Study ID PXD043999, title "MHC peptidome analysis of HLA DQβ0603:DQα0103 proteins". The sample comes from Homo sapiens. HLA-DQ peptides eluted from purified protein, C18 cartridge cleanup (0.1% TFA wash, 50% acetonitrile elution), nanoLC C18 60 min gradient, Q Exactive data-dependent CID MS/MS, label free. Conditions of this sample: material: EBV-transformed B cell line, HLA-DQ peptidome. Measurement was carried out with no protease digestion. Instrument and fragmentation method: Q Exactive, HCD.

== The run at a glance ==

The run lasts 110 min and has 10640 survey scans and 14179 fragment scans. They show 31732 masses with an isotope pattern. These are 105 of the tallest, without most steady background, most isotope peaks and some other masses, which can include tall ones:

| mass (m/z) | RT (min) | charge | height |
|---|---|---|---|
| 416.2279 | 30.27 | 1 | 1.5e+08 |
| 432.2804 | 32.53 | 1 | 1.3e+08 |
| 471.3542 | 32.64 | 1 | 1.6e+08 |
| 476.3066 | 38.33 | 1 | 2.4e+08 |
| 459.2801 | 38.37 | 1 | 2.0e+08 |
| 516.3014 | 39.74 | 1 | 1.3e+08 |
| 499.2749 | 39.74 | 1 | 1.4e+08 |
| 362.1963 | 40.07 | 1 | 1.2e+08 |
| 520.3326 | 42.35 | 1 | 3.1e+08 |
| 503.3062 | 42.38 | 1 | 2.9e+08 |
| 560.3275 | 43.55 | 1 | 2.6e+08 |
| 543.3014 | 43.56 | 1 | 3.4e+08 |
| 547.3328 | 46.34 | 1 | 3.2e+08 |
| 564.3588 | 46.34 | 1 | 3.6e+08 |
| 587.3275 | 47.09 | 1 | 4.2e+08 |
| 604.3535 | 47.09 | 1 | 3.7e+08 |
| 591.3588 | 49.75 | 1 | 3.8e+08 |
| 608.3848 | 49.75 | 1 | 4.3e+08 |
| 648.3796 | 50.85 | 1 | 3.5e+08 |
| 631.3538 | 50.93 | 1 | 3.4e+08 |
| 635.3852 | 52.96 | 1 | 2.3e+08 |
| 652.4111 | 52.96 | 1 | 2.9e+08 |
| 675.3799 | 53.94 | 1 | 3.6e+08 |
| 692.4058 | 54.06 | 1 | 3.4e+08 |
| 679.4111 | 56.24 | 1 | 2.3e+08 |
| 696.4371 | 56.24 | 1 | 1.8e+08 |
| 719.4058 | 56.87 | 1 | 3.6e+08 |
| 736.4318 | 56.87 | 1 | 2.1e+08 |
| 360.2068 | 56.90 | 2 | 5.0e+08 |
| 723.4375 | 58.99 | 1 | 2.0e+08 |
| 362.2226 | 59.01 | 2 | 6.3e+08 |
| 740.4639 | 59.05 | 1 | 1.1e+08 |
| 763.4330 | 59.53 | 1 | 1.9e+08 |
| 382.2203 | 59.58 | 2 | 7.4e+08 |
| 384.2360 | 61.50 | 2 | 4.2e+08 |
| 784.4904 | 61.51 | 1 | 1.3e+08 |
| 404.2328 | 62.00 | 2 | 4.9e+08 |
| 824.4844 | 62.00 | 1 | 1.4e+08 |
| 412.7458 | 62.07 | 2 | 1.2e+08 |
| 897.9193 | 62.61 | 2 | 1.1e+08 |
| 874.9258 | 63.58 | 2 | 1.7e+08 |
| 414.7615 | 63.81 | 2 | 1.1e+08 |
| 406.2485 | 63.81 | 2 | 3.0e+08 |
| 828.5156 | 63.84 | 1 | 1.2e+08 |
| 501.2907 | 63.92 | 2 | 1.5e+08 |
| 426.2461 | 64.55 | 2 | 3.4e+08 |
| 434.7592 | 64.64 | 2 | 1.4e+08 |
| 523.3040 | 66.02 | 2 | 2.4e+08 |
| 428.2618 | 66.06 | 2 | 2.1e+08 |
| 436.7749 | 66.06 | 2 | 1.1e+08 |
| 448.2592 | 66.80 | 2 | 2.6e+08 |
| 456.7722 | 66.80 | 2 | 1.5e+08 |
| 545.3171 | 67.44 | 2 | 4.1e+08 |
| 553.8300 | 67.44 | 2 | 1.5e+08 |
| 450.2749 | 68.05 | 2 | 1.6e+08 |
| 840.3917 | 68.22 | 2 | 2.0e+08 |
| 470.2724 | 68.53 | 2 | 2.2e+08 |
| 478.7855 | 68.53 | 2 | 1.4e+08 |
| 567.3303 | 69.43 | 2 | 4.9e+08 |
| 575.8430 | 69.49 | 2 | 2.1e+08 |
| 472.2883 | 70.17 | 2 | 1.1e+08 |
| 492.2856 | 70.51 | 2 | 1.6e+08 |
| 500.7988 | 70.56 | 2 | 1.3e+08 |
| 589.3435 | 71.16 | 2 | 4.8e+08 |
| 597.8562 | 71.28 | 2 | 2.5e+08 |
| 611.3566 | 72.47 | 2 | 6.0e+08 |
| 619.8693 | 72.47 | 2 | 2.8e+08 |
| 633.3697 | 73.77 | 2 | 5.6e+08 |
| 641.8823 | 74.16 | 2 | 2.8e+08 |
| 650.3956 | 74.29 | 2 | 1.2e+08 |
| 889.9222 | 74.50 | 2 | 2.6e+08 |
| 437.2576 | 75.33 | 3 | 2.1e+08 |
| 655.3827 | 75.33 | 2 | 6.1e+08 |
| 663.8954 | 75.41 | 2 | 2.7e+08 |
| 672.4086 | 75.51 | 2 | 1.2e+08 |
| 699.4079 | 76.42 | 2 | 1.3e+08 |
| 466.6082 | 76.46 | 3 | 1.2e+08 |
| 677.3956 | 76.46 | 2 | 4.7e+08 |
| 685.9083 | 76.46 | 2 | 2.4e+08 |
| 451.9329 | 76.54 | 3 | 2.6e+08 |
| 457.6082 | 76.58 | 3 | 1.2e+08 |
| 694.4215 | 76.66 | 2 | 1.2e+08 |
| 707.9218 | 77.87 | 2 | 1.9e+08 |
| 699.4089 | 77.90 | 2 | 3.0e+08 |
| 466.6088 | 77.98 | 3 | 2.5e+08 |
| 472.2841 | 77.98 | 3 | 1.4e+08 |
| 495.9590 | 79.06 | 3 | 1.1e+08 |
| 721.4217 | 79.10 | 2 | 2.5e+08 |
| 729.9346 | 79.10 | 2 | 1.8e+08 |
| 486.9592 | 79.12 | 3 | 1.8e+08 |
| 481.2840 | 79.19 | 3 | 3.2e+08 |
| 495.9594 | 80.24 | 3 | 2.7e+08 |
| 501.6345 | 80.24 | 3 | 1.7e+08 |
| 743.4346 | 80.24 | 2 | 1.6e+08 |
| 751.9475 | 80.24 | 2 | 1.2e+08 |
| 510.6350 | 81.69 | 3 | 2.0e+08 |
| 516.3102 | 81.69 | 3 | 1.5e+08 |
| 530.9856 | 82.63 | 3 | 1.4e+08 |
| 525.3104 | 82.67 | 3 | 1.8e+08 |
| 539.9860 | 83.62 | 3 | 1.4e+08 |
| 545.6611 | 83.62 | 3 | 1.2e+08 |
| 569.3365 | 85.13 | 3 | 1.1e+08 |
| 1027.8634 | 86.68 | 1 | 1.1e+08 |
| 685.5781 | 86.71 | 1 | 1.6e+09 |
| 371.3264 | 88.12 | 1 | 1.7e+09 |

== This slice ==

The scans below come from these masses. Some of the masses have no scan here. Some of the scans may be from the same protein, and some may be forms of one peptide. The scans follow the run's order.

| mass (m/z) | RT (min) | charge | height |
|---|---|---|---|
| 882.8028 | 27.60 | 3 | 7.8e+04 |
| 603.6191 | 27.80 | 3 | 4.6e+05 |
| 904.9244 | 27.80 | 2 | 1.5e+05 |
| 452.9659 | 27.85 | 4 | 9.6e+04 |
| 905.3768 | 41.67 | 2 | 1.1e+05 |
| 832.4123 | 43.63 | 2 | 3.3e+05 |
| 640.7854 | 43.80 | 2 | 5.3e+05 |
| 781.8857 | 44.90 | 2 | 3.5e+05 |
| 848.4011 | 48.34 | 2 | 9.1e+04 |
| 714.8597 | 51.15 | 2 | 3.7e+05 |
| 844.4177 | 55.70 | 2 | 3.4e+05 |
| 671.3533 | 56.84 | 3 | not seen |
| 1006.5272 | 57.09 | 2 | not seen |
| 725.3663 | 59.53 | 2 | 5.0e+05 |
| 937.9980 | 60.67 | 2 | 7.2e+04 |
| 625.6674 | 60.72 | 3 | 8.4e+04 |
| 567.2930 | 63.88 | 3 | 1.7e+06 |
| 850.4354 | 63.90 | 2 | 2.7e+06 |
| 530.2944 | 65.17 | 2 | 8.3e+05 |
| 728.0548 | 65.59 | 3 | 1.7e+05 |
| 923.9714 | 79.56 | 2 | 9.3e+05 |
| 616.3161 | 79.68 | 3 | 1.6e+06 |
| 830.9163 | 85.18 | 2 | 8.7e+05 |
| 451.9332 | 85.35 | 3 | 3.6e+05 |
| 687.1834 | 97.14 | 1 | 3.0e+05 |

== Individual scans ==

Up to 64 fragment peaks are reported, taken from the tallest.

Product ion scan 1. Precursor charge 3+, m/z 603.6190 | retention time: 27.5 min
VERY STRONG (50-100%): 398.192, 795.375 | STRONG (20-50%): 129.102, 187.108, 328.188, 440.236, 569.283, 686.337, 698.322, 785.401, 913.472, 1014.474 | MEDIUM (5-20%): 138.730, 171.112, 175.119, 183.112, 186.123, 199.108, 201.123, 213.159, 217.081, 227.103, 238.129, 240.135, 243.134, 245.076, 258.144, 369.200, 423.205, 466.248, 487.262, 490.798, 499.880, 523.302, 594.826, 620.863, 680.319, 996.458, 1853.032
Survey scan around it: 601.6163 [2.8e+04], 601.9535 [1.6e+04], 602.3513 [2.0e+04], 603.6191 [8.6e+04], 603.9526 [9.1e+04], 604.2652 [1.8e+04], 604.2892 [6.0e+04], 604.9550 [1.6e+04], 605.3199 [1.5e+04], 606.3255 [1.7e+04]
Peak identities: 175.119 [y1 +R], 369.200 [y3 +GH], 440.236 [y4 +A], 569.283 [y5 +E], 698.322 [y6 +E], 795.375 [y7 +P], 398.192 [y7 2+], 199.108 [b2 +TP], 686.337 [b6], 785.401 [b7 +V], 1014.474 [b9 +ND], 423.205 [y4-NH3], 996.458 [b9-H2O], 171.112 [a2], 183.112 [internal TV-H2O], 201.123 [internal TV], 227.103 [internal PE], 240.135 [internal KE-H2O], 258.144 [internal KE]
Putative peptide: TPKEETVNDPEEAGHR
Confidence: 99%
Protein: Nucleolar protein 56 (NOP56, O00567)

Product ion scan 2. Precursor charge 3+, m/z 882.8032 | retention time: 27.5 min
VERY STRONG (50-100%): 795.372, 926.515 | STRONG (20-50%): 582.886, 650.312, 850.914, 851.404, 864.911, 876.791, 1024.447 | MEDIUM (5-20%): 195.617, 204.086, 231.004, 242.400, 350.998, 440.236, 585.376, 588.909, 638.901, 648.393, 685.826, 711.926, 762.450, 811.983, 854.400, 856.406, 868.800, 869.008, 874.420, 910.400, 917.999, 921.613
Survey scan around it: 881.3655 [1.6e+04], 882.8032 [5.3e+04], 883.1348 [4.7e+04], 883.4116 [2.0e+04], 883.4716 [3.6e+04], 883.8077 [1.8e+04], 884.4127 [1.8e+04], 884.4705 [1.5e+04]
Peak identities: 440.236 [y4], 795.372 [y7 +PEE], 910.400 [y8 +D], 1024.447 [y9 +N], 854.400 [y15 2+], 582.886 [b10 2+], 711.926 [b12 2+ +EE], 762.450 [b13 2+ +T], 811.983 [b14 2+ +V], 869.008 [b15 2+ +N], 926.515 [b16 2+ +D], 917.999 [b16-NH3 2+], 876.791 [p-H2O 3+]
Putative peptide: IPKRKKSTPKEETVNDPEEAGHR
Confidence: 90%
Protein: Nucleolar protein 56 (NOP56, O00567)

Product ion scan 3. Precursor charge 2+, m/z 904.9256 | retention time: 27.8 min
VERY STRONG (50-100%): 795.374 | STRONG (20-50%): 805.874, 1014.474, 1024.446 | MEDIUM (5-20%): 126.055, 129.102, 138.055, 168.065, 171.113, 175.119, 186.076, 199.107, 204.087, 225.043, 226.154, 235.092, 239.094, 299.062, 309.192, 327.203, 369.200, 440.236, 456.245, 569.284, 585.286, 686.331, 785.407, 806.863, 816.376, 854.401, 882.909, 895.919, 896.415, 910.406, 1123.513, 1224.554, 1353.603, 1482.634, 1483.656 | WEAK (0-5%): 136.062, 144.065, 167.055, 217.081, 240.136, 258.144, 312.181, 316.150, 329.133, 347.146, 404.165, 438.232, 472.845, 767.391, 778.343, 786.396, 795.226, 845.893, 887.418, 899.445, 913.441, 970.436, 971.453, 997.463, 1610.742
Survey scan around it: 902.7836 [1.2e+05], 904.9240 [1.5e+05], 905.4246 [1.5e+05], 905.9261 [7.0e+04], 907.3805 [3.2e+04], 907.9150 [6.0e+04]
Same neutral mass as scan 1, at another charge and at about the same time. Shared peaks include scan 1's b6, b7, b9, y1, y3, y4, y5 and y7.
Peak identities: 175.119 [y1 +R], 312.181 [y2 +H], 369.200 [y3 +G], 440.236 [y4 +A], 569.284 [y5 +E], 795.374 [y7 +PE], 910.406 [y8 +D], 1024.446 [y9 +N], 1123.513 [y10 +V], 1224.554 [y11 +T], 1353.603 [y12 +E], 1482.634 [y13 +E], 1610.742 [y14 +K], 805.874 [y14 2+], 854.401 [y15 2+ +P], 199.107 [b2 +TP], 327.203 [b3 +K], 456.245 [b4 +E], 585.286 [b5 +E], 686.331 [b6 +T], 785.407 [b7 +V], 899.445 [b8 +N], 1014.474 [b9 +D], 778.343 [y7-NH3], 845.893 [y15-NH3 2+], 309.192 [b3-H2O], 438.232 [b4-H2O], 767.391 [b7-H2O], 171.113 [a2], 895.919 [p-H2O 2+], 896.415 [p-NH3 2+], 226.154 [internal PK], 240.136 [internal KE-H2O], 258.144 [internal KE]
Putative peptide: TPKEETVNDPEEAGHR
Confidence: 99%
Protein: Nucleolar protein 56 (NOP56, O00567)

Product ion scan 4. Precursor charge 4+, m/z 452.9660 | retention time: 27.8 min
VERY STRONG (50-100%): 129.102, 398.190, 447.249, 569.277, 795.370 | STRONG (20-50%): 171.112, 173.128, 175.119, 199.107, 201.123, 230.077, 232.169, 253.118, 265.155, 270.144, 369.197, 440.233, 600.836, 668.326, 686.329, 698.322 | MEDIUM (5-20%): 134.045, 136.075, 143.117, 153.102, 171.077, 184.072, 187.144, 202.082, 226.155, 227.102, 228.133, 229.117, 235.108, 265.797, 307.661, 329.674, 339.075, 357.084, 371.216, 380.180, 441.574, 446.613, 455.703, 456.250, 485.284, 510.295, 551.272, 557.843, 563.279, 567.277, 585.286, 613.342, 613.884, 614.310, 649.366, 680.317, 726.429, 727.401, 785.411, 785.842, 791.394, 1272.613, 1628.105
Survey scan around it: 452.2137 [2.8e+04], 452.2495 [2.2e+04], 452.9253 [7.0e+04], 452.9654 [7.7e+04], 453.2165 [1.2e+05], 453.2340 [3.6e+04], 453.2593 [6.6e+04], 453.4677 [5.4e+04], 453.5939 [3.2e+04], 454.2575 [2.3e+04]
Same neutral mass as scan 1, at another charge and at about the same time. Shared peaks include that scan's b7, y1, y3, y4, y5, y6, y7 and y7 2+.
Peak identities: 175.119 [y1 +R], 369.197 [y3 +GH], 440.233 [y4 +A], 569.277 [y5 +E], 698.322 [y6 +E], 795.370 [y7 +P], 398.190 [y7 2+], 265.797 [y7 3+], 455.703 [y8 2+ +D], 199.107 [b2 +TP], 456.250 [b4 +KE], 585.286 [b5 +E], 686.329 [b6 +T], 785.411 [b7 +V], 551.272 [y5-H2O], 680.317 [y6-H2O], 567.277 [b5-H2O], 668.326 [b6-H2O], 171.112 [a2]
Putative peptide: TPKEETVNDPEEAGHR
Confidence: 99%
Protein: Nucleolar protein 56 (NOP56, O00567)

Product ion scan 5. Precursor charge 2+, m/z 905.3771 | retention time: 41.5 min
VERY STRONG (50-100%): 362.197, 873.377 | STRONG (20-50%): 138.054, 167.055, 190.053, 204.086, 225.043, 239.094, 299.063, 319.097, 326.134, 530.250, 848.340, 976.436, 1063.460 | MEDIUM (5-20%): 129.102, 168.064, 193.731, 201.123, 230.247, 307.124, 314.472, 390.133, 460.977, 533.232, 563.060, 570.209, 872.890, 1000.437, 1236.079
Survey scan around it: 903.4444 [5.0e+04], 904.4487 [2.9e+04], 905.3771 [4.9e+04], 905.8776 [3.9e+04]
Peak identities: 533.232 [y4], 848.340 [y7 +AED], 976.436 [y8 +K], 1063.460 [y9 +S], 190.053 [b1 +(ac)-M(ox)], 319.097 [b2 +E], 390.133 [b3 +A], 326.134 [b3-CH4SO], 570.209 [b5-CH4SO], 873.377 [p-CH4SO 2+]
Putative peptide: (ac)-M(ox)EAEDLSKAEDRNED
Confidence: 99%
Protein: WD repeat- and FYVE domain-containing protein 4 (WDFY4, Q6ZS81)

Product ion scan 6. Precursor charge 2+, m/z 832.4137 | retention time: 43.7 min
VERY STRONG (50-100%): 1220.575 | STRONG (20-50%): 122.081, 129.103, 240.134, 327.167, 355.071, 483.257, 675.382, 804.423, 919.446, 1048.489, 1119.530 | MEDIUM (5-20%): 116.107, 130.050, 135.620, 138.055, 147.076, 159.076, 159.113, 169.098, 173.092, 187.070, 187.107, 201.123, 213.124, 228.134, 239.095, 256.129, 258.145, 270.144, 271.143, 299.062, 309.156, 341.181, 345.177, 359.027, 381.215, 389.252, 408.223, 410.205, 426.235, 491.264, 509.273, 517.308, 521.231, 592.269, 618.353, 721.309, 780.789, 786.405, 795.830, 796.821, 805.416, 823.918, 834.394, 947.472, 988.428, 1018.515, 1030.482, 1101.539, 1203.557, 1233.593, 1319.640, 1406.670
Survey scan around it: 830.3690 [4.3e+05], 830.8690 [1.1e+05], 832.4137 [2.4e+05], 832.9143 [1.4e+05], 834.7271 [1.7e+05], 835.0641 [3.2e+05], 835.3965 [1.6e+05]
Peak identities: 389.252 [y3 +RLT], 517.308 [y4 +Q], 618.353 [y5 +T], 675.382 [y6 +G], 804.423 [y7 +E], 919.446 [y8 +D], 1048.489 [y9 +E], 1119.530 [y10 +A], 1220.575 [y11 +T], 1319.640 [y12 +V], 1406.670 [y13 +S], 159.076 [b2 +AS], 258.145 [b3 +V], 345.177 [b4 +S], 786.405 [y7-H2O], 1030.482 [y9-H2O], 1203.557 [y11-NH3], 240.134 [b3-H2O], 327.167 [b4-H2O], 426.235 [b5-H2O], 159.113 [internal SV-CO], 169.098 [internal SV-H2O], 173.092 [internal TA], 187.070 [internal EG], 187.107 [internal SV], 201.123 [internal VT]
Putative peptide: ASVSVTAEDEGTQRLT
Confidence: 99%
Protein: Intercellular adhesion molecule 1 (ICAM1, P05362)

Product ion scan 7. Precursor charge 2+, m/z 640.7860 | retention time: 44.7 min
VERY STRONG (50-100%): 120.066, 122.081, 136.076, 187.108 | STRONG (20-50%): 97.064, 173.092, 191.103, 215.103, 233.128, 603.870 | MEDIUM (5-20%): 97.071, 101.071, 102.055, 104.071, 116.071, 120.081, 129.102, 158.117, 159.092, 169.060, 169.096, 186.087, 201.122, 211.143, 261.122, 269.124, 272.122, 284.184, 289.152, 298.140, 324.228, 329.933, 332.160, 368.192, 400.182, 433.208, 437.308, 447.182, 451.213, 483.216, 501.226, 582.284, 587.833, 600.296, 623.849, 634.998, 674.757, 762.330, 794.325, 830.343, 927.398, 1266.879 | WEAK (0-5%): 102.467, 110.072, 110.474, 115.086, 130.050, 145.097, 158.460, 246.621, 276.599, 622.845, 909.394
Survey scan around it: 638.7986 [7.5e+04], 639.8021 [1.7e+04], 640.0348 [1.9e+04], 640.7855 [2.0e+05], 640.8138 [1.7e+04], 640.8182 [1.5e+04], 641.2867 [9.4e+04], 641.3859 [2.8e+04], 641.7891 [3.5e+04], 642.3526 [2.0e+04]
Peak identities: 120.066 [y1 +T], 191.103 [y2 +A], 451.213 [y4 +PY], 215.103 [b2 +DV], 272.122 [b3 +G], 400.182 [b4 +Q], 501.226 [b5 +T], 600.296 [b6 +V], 830.343 [b8 +DD], 927.398 [b9 +P], 102.055 [y1-H2O], 173.092 [y2-H2O], 433.208 [y4-H2O], 762.330 [y7-H2O], 483.216 [b5-H2O], 582.284 [b6-H2O], 909.394 [b9-H2O], 187.108 [a2], 186.087 [internal GQ], 201.122 [internal TV], 233.128 [internal PY-CO], 261.122 [internal PY], 332.160 [internal PYA], 447.182 [internal DPYA], 101.071 [imm. Q], 136.076 [imm. Y]
Putative peptide: DVGQTVDDPYAT
Confidence: 99%
Protein: Cofilin-1 (CFL1, P23528)

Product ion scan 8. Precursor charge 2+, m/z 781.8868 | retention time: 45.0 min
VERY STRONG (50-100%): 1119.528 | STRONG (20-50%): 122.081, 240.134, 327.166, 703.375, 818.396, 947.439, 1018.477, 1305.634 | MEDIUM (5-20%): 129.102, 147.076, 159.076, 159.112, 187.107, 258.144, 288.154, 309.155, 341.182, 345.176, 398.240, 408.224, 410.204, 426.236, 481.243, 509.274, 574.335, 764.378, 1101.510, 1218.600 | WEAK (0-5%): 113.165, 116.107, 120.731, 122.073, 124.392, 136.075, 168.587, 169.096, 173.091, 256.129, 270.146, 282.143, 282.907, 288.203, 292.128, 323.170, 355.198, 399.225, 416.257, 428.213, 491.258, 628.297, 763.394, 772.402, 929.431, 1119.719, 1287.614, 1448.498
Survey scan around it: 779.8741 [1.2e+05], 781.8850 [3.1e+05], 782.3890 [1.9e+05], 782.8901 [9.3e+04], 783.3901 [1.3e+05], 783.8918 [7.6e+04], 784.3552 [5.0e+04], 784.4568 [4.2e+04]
Compared with scan 6, this peptide measures about 101.05 Da lighter. Recurring here: scan 6's b2, b3 and b4. Shifted by that mass: that scan's y3 to 288.203 (y2 here), y4 to 416.257 (y3 here), y6 to 574.335 (y5 here), y7 to 703.375 (y6 here), y8 to 818.396 (y7 here).
Peak identities: 288.203 [y2 +RL], 416.257 [y3 +Q], 574.335 [y5 +GT], 703.375 [y6 +E], 818.396 [y7 +D], 947.439 [y8 +E], 1018.477 [y9 +A], 1119.528 [y10 +T], 1218.600 [y11 +V], 1305.634 [y12 +S], 159.076 [b2 +AS], 258.144 [b3 +V], 345.176 [b4 +S], 929.431 [y8-H2O], 1101.510 [y10-H2O], 1287.614 [y12-H2O], 240.134 [b3-H2O], 327.166 [b4-H2O], 426.236 [b5-H2O], 159.112 [internal SV-CO], 169.096 [internal SV-H2O], 173.091 [internal TA], 187.107 [internal SV], 270.146 [internal SVT-H2O], 288.154 [internal SVT]
Putative peptide: ASVSVTAEDEGTQRL
Confidence: 99%
Protein: Intercellular adhesion molecule 1 (ICAM1, P05362)

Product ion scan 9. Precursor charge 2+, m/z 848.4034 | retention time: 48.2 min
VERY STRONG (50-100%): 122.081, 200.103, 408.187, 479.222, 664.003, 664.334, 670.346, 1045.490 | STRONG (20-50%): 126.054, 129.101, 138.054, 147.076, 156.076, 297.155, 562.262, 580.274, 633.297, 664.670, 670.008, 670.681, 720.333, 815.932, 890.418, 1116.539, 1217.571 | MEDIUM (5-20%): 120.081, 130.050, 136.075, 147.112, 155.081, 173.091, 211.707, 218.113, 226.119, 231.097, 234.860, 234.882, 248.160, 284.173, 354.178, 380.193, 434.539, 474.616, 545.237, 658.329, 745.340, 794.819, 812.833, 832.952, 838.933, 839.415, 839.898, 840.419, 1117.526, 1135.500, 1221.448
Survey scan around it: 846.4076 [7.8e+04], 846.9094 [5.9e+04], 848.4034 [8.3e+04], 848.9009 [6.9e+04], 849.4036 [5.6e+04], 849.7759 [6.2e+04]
Peak identities: 156.076 [y1 +H], 284.173 [y2 +K], 633.297 [y5 +GYE], 720.333 [y6 +S], 1045.490 [y9 +PLD], 1116.539 [y10 +A], 1217.571 [y11 +T], 408.187 [b4], 479.222 [b5 +A], 580.274 [b6 +T], 562.262 [b6-H2O], 380.193 [a4], 839.898 [p-NH3 2+], 297.155 [internal PAQ], 136.075 [imm. Y]
Putative peptide: (pyro)-QPAQATAPLDSGYEKH
Confidence: 99%
Protein: Interleukin-27 receptor subunit alpha (IL27RA, Q6UWB1)

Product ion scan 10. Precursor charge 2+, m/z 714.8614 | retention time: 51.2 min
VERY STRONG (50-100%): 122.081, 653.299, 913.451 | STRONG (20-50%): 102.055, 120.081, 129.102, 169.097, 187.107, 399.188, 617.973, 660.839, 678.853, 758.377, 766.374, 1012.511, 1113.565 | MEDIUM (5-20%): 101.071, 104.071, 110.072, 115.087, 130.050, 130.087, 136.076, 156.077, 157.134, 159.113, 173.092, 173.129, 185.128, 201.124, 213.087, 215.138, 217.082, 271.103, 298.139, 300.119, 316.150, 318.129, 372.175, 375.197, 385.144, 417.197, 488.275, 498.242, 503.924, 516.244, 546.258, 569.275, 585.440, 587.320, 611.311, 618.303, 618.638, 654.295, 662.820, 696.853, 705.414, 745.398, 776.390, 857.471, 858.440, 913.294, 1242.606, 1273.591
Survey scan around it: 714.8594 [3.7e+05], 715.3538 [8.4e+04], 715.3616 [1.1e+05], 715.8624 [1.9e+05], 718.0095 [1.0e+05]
Peak identities: 156.077 [y1 +H], 271.103 [y2 +D], 653.299 [y5 +PRE], 913.451 [y7 +FL], 1012.511 [y8 +V], 1113.565 [y9 +T], 1242.606 [y10 +E], 187.107 [b2 +VS], 316.150 [b3 +E], 417.197 [b4 +T], 169.097 [b2-H2O], 298.139 [b3-H2O], 399.188 [b4-H2O], 159.113 [a2], 173.129 [internal TV-CO], 201.124 [internal TV], 217.082 [internal SE], 300.119 [internal SET-H2O], 318.129 [internal SET], 102.055 [imm. E], 110.072 [imm. H], 120.081 [imm. F]
Putative peptide: VSETVFLPREDH
Confidence: 99%
Protein: HLA class II histocompatibility antigen, DR alpha chain (HLA-DRA, P01903)

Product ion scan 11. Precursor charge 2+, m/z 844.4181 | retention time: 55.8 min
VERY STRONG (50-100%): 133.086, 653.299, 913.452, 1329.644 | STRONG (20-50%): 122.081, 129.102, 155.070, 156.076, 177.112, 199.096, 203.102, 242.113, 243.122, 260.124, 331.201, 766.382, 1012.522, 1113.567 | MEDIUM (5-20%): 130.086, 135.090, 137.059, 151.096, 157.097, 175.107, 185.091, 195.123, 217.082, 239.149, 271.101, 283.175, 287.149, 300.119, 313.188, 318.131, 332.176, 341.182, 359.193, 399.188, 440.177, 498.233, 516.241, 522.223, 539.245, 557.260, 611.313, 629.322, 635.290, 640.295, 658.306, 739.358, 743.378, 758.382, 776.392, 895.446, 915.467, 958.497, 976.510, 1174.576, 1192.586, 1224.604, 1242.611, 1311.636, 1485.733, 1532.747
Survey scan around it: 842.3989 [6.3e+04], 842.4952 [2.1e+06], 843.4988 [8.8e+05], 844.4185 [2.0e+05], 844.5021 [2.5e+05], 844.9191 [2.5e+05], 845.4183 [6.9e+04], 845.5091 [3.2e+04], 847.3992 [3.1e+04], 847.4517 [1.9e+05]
Compared with scan 10, the neutral mass is about 259.11 Da heavier. Recurring here: scan 10's y1, y2, y5, y7, y8, y9 and y10.
Peak identities: 156.076 [y1 +H], 271.101 [y2 +D], 653.299 [y5 +PRE], 766.382 [y6 +L], 913.452 [y7 +F], 1012.522 [y8 +V], 1113.567 [y9 +T], 1242.611 [y10 +E], 1329.644 [y11 +S], 1485.733 [y13 +GV], 743.378 [y13 2+], 203.102 [b2 +TT], 260.124 [b3 +G], 359.193 [b4 +V], 1532.747 [b14], 635.290 [y5-H2O], 895.446 [y7-H2O], 1224.604 [y10-H2O], 1311.636 [y11-H2O], 185.091 [b2-H2O], 242.113 [b3-H2O], 341.182 [b4-H2O], 557.260 [b6-H2O], 658.306 [b7-H2O], 175.107 [a2], 129.102 [internal GV-CO], 157.097 [internal GV], 217.082 [internal SE], 300.119 [internal SET-H2O], 318.131 [internal SET], 498.233 [internal PRED]
Putative peptide: TTGVSETVFLPREDH
Confidence: 99%
Protein: HLA class II histocompatibility antigen, DR alpha chain (HLA-DRA, P01903)

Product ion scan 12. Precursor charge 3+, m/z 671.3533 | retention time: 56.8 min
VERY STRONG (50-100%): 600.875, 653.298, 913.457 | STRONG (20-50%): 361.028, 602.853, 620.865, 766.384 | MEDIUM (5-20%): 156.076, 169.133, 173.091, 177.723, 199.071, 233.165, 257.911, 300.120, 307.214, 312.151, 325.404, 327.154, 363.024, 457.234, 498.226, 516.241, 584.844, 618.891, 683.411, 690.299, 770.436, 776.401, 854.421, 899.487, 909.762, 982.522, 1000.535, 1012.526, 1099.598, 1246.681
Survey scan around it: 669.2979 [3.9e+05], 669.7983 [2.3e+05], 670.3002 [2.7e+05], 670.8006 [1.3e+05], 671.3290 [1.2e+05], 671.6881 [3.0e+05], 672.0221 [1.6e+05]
Against scan 11, this peptide measures about 324.22 Da heavier. Recurring here: that scan's y1, y5, y6, y7 and y8. Shifted by that mass: scan 11's b4 to 683.411 (b7 here).
Peak identities: 156.076 [y1 +H], 653.298 [y5], 327.154 [y5 2+], 766.384 [y6 +L], 913.457 [y7 +F], 457.234 [y7 2+], 1012.526 [y8 +V], 683.411 [b7], 770.436 [b8 +S], 899.487 [b9 +E], 1000.535 [b10 +T], 1099.598 [b11 +V], 1246.681 [b12 +F], 307.214 [b3-H2O], 982.522 [b10-H2O]
Putative peptide: KPVTTGVSETVFLPREDH
Confidence: 90%
Protein: HLA class II histocompatibility antigen, DR alpha chain (HLA-DRA, P01903)

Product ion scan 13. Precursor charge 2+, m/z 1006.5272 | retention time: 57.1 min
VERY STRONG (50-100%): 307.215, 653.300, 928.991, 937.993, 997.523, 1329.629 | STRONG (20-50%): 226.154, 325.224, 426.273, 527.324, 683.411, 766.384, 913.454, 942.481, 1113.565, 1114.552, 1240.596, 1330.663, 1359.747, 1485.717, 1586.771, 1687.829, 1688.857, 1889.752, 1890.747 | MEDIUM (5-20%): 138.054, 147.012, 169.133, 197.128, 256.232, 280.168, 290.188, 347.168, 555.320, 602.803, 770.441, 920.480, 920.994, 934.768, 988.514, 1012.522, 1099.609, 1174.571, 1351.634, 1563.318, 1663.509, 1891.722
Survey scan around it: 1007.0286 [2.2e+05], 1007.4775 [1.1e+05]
The same neutral mass as scan 12, at another charge and at about the same time. Recurring here: scan 12's b7, b8, b11, y5, y6, y7 and y8.
Peak identities: 653.300 [y5], 766.384 [y6 +L], 913.454 [y7 +F], 1012.522 [y8 +V], 1113.565 [y9 +T], 1329.629 [y11 +SE], 1485.717 [y13 +GV], 1586.771 [y14 +T], 1687.829 [y15 +T], 942.481 [y17 2+ +PV], 226.154 [b2 +KP], 325.224 [b3 +V], 426.273 [b4 +T], 527.324 [b5 +T], 683.411 [b7 +GV], 770.441 [b8 +S], 1099.609 [b11 +ETV], 1359.747 [b13 +FL], 928.991 [b17 2+], 307.215 [b3-H2O], 920.480 [b17-NH3 2+], 997.523 [p-H2O 2+], 169.133 [internal PV-CO], 197.128 [internal PV]
Putative peptide: KPVTTGVSETVFLPREDH
Confidence: 99%
Protein: HLA class II histocompatibility antigen, DR alpha chain (HLA-DRA, P01903)

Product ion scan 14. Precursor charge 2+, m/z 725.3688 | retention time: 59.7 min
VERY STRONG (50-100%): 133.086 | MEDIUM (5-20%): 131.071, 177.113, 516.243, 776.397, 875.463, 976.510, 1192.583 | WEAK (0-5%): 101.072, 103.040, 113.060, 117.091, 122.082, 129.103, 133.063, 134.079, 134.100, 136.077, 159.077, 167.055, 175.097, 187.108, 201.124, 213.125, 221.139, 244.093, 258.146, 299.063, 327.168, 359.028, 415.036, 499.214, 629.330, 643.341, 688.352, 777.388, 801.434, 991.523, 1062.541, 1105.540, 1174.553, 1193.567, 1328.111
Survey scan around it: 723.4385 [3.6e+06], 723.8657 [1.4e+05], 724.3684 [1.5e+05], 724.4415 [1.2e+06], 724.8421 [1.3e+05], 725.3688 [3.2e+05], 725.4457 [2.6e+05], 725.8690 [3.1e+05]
Peak identities: 516.243 [y4], 629.330 [y5 +L], 776.397 [y6 +F], 875.463 [y7 +V], 976.510 [y8 +T], 1105.540 [y9 +E], 1192.583 [y10 +S], 159.077 [b2 +TG], 258.146 [b3 +V], 499.214 [y4-NH3], 327.168 [b4-H2O]
Putative peptide: TGVSETVFLPRED
Confidence: 90%
Protein: HLA class II histocompatibility antigen, DR alpha chain (HLA-DRA, P01903)

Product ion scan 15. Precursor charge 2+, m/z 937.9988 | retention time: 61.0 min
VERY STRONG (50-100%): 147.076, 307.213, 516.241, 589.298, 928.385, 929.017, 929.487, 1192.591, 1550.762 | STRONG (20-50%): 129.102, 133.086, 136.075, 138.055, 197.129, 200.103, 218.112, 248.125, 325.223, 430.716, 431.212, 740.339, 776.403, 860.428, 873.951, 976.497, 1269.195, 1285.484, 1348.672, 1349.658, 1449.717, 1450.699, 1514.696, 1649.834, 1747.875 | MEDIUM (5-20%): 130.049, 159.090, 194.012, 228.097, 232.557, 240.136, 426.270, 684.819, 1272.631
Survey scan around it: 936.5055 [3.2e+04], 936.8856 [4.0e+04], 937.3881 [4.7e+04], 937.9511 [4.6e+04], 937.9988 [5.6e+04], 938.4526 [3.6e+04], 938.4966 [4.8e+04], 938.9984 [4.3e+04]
Relative to scan 13, this peptide measures about 137.06 Da lighter. The peaks in common include scan 13's b3 and b4. Moved by the same mass: that scan's y5 to 516.241 (y4 here), y9 to 976.497 (y8 here), y11 to 1192.591 (y10 here), y13 to 1348.672 (y12 here), y14 to 1449.717 (y13 here).
Peak identities: 516.241 [y4], 976.497 [y8], 1192.591 [y10 +SE], 1348.672 [y12 +GV], 1449.717 [y13 +T], 1550.762 [y14 +T], 1649.834 [y15 +V], 873.951 [y16 2+ +P], 325.223 [b3 +KPV], 426.270 [b4 +T], 307.213 [b3-H2O], 929.487 [p-NH3 2+]
Putative peptide: KPVTTGVSETVFLPRED
Confidence: 99%
Protein: HLA class II histocompatibility antigen, DR alpha chain (HLA-DRA, P01903)

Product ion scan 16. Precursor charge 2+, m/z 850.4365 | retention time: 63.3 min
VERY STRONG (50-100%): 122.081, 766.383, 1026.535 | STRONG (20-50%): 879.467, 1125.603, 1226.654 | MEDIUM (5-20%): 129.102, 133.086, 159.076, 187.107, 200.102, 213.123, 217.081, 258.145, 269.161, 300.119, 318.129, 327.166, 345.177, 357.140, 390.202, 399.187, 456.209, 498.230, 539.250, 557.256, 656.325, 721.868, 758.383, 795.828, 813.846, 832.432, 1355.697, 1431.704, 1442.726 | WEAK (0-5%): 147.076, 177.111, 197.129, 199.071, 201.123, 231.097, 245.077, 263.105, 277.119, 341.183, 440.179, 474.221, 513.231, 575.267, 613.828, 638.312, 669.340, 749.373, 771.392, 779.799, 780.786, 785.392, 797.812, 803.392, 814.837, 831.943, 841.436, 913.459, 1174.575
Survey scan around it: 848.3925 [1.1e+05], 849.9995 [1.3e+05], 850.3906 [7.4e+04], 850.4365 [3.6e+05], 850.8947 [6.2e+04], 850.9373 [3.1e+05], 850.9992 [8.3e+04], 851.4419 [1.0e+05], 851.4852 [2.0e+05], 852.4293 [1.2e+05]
Against scan 14, the neutral mass is about 250.14 Da heavier. Shared peaks include that scan's b2 and b3. Shifted by that mass: that scan's y4 to 766.383 (y6 here), y5 to 879.467 (y7 here), y6 to 1026.535 (y8 here), y7 to 1125.603 (y9 here), y8 to 1226.654 (y10 here).
Peak identities: 269.161 [y2 +HL], 513.231 [y4 +ED], 766.383 [y6 +PR], 879.467 [y7 +L], 1026.535 [y8 +F], 1125.603 [y9 +V], 1226.654 [y10 +T], 613.828 [y10 2+], 1355.697 [y11 +E], 1442.726 [y12 +S], 721.868 [y12 2+], 159.076 [b2 +TG], 258.145 [b3 +V], 345.177 [b4 +S], 474.221 [b5 +E], 575.267 [b6 +T], 1431.704 [b13], 327.166 [b4-H2O], 456.209 [b5-H2O], 557.256 [b6-H2O], 656.325 [b7-H2O], 803.392 [b8-H2O], 841.436 [p-H2O 2+], 187.107 [internal VS], 199.071 [internal SE-H2O], 201.123 [internal TV], 217.081 [internal SE], 231.097 [internal ET], 245.077 [internal ED], 300.119 [internal SET-H2O], 318.129 [internal SET], 498.230 [internal PRED]
Putative peptide: TGVSETVFLPREDHL
Confidence: 99%
Protein: HLA class II histocompatibility antigen, DR alpha chain (HLA-DRA, P01903)

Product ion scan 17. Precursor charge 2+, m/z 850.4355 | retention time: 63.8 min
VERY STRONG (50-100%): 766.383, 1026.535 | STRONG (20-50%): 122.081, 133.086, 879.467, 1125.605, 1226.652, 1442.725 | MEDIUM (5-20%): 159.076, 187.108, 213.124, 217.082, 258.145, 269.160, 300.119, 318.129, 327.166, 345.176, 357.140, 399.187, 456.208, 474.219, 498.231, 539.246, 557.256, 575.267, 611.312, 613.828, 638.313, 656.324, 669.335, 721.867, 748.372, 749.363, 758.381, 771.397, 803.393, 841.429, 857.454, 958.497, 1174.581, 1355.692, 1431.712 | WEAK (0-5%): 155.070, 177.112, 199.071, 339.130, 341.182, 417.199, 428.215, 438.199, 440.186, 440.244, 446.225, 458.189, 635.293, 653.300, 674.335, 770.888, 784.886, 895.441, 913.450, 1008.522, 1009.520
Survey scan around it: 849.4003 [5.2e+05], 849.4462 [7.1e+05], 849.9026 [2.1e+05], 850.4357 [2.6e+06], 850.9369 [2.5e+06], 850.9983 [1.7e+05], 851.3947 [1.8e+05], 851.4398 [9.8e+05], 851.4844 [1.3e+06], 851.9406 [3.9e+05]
Same precursor as scan 16. Shared peaks include that scan's y7, y8, y9, y10, y10 2+, y11, y12 and y12 2+.
Peak identities: 269.160 [y2 +HL], 669.335 [y5 +RED], 766.383 [y6 +P], 879.467 [y7 +L], 1026.535 [y8 +F], 1125.605 [y9 +V], 1226.652 [y10 +T], 613.828 [y10 2+], 1355.692 [y11 +E], 1442.725 [y12 +S], 721.867 [y12 2+], 771.397 [y13 2+ +V], 159.076 [b2 +TG], 258.145 [b3 +V], 345.176 [b4 +S], 474.219 [b5 +E], 575.267 [b6 +T], 674.335 [b7 +V], 1431.712 [b13], 784.886 [b14 2+ +H], 748.372 [y6-H2O], 749.363 [y6-NH3], 1008.522 [y8-H2O], 327.166 [b4-H2O], 456.208 [b5-H2O], 557.256 [b6-H2O], 656.324 [b7-H2O], 803.393 [b8-H2O], 446.225 [a5], 841.429 [p-H2O 2+], 187.108 [internal VS], 199.071 [internal SE-H2O], 217.082 [internal SE], 300.119 [internal SET-H2O], 318.129 [internal SET], 417.199 [internal VSET], 498.231 [internal PRED], 635.293 [internal PREDH], 1009.520 [y8-H2O isotope]
Putative peptide: TGVSETVFLPREDHL
Confidence: 99%
Protein: HLA class II histocompatibility antigen, DR alpha chain (HLA-DRA, P01903)

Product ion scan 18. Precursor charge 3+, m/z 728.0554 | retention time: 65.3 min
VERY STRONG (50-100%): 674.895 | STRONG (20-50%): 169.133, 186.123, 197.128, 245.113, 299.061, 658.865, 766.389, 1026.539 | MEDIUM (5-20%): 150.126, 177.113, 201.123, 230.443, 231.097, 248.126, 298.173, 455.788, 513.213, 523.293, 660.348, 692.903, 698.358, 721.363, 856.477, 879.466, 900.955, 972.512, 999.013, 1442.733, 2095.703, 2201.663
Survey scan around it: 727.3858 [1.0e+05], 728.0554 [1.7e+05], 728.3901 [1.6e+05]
Relative to scan 16, this peptide measures about 482.29 Da heavier. The peaks in common include scan 16's y6, y7, y8 and y12.
Peak identities: 766.389 [y6], 879.466 [y7 +L], 1026.539 [y8 +F], 1442.733 [y12], 900.955 [y16 2+], 999.013 [y18 2+ +PV], 186.123 [b2 +GK], 298.173 [internal PVT]
Putative peptide: GKPVTTGVSETVFLPREDHL
Confidence: 90%
Protein: HLA class II histocompatibility antigen, DR alpha chain (HLA-DRA, P01903)

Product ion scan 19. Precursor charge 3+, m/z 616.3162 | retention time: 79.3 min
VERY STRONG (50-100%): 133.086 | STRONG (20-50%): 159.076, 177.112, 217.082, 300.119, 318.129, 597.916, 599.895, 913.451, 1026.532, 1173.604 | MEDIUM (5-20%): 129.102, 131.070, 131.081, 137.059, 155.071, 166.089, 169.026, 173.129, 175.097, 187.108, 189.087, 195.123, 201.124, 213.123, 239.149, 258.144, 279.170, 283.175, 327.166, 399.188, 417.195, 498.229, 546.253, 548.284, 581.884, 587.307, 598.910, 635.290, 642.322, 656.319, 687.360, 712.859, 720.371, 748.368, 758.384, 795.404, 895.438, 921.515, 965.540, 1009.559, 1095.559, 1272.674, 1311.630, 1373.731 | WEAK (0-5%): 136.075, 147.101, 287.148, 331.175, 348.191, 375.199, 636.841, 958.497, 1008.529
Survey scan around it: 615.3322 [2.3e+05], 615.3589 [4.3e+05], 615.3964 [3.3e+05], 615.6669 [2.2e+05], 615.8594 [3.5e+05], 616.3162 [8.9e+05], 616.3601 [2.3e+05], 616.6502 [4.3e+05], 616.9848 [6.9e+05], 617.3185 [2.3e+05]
Against scan 16, this peptide measures about 147.07 Da heavier. Recurring here: scan 16's b2 and b3. Shifted by that mass: scan 16's y6 to 913.451 (y7 here), y7 to 1026.532 (y8 here), y8 to 1173.604 (y9 here), y9 to 1272.674 (y10 here), y10 to 1373.731 (y11 here).
Peak identities: 166.089 [y1 +F], 279.170 [y2 +L], 913.451 [y7], 1026.532 [y8 +L], 1173.604 [y9 +F], 587.307 [y9 2+], 1272.674 [y10 +V], 636.841 [y10 2+], 1373.731 [y11 +T], 687.360 [y11 2+], 795.404 [y13 2+ +SE], 159.076 [b2 +TG], 258.144 [b3 +V], 895.438 [y7-H2O], 1008.529 [y8-H2O], 327.166 [b4-H2O], 656.319 [b7-H2O], 131.081 [a2], 300.119 [internal SET-H2O], 318.129 [internal SET], 348.191 [internal TVF], 417.195 [internal VSET], 498.229 [internal PRED], 635.290 [internal PREDH]
Putative peptide: TGVSETVFLPREDHLF
Confidence: 99%
Protein: HLA class II histocompatibility antigen, DR alpha chain (HLA-DRA, P01903)

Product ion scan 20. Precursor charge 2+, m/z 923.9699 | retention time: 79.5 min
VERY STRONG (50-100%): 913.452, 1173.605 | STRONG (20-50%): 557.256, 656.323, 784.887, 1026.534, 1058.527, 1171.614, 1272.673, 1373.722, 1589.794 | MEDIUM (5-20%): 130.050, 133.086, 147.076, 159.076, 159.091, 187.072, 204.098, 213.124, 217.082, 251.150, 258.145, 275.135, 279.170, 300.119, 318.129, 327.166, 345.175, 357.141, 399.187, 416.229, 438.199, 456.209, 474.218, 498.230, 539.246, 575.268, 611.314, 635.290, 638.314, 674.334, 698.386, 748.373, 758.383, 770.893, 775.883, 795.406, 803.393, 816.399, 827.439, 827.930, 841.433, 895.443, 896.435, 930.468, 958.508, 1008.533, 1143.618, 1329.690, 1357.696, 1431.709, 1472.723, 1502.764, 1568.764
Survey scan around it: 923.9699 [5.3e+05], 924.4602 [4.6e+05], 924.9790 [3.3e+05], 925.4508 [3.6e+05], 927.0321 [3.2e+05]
The same neutral mass as scan 19, at another charge and at about the same time. The peaks in common include that scan's b3, y2, y7, y8, y9, y10, y11 and y13 2+.
Peak identities: 279.170 [y2 +LF], 416.229 [y3 +H], 816.399 [y6 +RED], 913.452 [y7 +P], 1026.534 [y8 +L], 1173.605 [y9 +F], 1272.673 [y10 +V], 1373.722 [y11 +T], 1502.764 [y12 +E], 1589.794 [y13 +S], 795.406 [y13 2+], 159.076 [b2 +TG], 258.145 [b3 +V], 345.175 [b4 +S], 474.218 [b5 +E], 575.268 [b6 +T], 674.334 [b7 +V], 1431.709 [b13], 1568.764 [b14 +H], 784.887 [b14 2+], 841.433 [b15 2+ +L], 895.443 [y7-H2O], 1008.533 [y8-H2O], 327.166 [b4-H2O], 456.209 [b5-H2O], 557.256 [b6-H2O], 656.323 [b7-H2O], 803.393 [b8-H2O], 775.883 [b14-H2O 2+], 217.082 [internal SE], 251.150 [internal HL], 300.119 [internal SET-H2O], 318.129 [internal SET], 498.230 [internal PRED], 635.290 [internal PREDH], 748.373 [internal PREDHL]
Putative peptide: TGVSETVFLPREDHLF
Confidence: 99%
Protein: HLA class II histocompatibility antigen, DR alpha chain (HLA-DRA, P01903)

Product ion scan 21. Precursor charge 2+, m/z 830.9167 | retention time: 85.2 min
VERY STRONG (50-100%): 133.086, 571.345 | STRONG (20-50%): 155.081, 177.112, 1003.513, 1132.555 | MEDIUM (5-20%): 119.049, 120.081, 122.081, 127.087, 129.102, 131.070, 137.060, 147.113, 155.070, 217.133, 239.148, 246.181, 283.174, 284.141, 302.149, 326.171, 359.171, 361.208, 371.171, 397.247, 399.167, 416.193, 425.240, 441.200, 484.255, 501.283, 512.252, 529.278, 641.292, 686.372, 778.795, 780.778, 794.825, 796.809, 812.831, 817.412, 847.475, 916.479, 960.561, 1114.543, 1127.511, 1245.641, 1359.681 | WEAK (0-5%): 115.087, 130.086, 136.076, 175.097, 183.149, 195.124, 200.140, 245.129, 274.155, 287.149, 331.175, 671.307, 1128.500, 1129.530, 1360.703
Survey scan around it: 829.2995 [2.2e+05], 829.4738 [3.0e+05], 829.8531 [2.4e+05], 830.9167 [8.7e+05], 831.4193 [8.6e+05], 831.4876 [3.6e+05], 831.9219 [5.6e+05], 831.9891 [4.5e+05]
Peak identities: 147.113 [y1 +K], 246.181 [y2 +V], 361.208 [y3 +D], 571.345 [y5 +PI], 686.372 [y6 +D], 817.412 [y7 +M], 916.479 [y8 +V], 1003.513 [y9 +S], 1132.555 [y10 +E], 1245.641 [y11 +I], 1359.681 [y12 +N], 155.081 [b2 +GP], 302.149 [b3 +F], 416.193 [b4 +N], 529.278 [b5 +I], 129.102 [y1-H2O], 130.086 [y1-NH3], 1114.543 [y10-H2O], 284.141 [b3-H2O], 399.167 [b4-NH3], 512.252 [b5-NH3], 641.292 [b6-NH3], 127.087 [a2], 274.155 [a3], 501.283 [a5], 217.133 [internal PF-CO], 245.129 [internal PF], 326.171 [internal DPI], 359.171 [internal PFN], 425.240 [internal PIDV], 441.200 [internal DPID], 120.081 [imm. F]
Putative peptide: GPFNIESVMDPIDVK
Confidence: 99%
Protein: Glypican-4 (GPC4, O75487) (or a close relative)

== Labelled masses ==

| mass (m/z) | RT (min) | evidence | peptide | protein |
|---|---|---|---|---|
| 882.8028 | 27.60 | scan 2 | IPKRKKSTPKEETVNDPEEAGHR | NOP56 |
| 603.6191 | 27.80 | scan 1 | TPKEETVNDPEEAGHR | NOP56 |
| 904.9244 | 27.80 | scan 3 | TPKEETVNDPEEAGHR | NOP56 |
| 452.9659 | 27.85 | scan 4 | TPKEETVNDPEEAGHR | NOP56 |
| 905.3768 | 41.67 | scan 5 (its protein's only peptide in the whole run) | (ac)-M(ox)EAEDLSKAEDRNED | WDFY4 (rests on one peptide) |
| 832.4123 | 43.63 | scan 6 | ASVSVTAEDEGTQRLT | ICAM1 |
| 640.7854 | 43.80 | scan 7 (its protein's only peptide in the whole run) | DVGQTVDDPYAT | CFL1 (rests on one peptide) |
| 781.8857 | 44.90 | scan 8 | ASVSVTAEDEGTQRL | ICAM1 |
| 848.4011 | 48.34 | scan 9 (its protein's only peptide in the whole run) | (pyro)-QPAQATAPLDSGYEKH | IL27RA (rests on one peptide) |
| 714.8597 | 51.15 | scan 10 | VSETVFLPREDH | HLA-DRA |
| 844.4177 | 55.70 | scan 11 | TTGVSETVFLPREDH | HLA-DRA |
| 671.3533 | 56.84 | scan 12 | KPVTTGVSETVFLPREDH | HLA-DRA |
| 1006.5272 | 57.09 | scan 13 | KPVTTGVSETVFLPREDH | HLA-DRA |
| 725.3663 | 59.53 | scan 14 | TGVSETVFLPRED | HLA-DRA |
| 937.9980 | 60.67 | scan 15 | KPVTTGVSETVFLPRED | HLA-DRA |
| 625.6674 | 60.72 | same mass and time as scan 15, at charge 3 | KPVTTGVSETVFLPRED | HLA-DRA |
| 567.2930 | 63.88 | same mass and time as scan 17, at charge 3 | TGVSETVFLPREDHL | HLA-DRA |
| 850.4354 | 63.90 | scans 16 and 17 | TGVSETVFLPREDHL | HLA-DRA |
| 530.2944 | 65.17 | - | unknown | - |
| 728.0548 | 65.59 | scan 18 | GKPVTTGVSETVFLPREDHL | HLA-DRA |
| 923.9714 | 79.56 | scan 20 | TGVSETVFLPREDHLF | HLA-DRA |
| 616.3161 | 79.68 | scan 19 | TGVSETVFLPREDHLF | HLA-DRA |
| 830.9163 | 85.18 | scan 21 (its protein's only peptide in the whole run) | GPFNIESVMDPIDVK | GPC4 (or a close relative) (rests on one peptide) |
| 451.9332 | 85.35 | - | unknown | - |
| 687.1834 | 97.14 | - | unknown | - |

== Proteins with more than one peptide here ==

- Scans 1, 2, 3 and 4: 2 peptides of Nucleolar protein 56 (NOP56, O00567). These scans cover residues 531-553 of its 594 residues.
- Scans 6 and 8: 2 peptides of Intercellular adhesion molecule 1 (ICAM1, P05362). These scans cover residues 274-289 of its 532 residues.
- Scans 10, 11, 12, 13, 14, 15, 16, 17, 18, 19 and 20: 8 peptides of HLA class II histocompatibility antigen, DR alpha chain (HLA-DRA, P01903). These scans cover residues 150-170 of its 254 residues.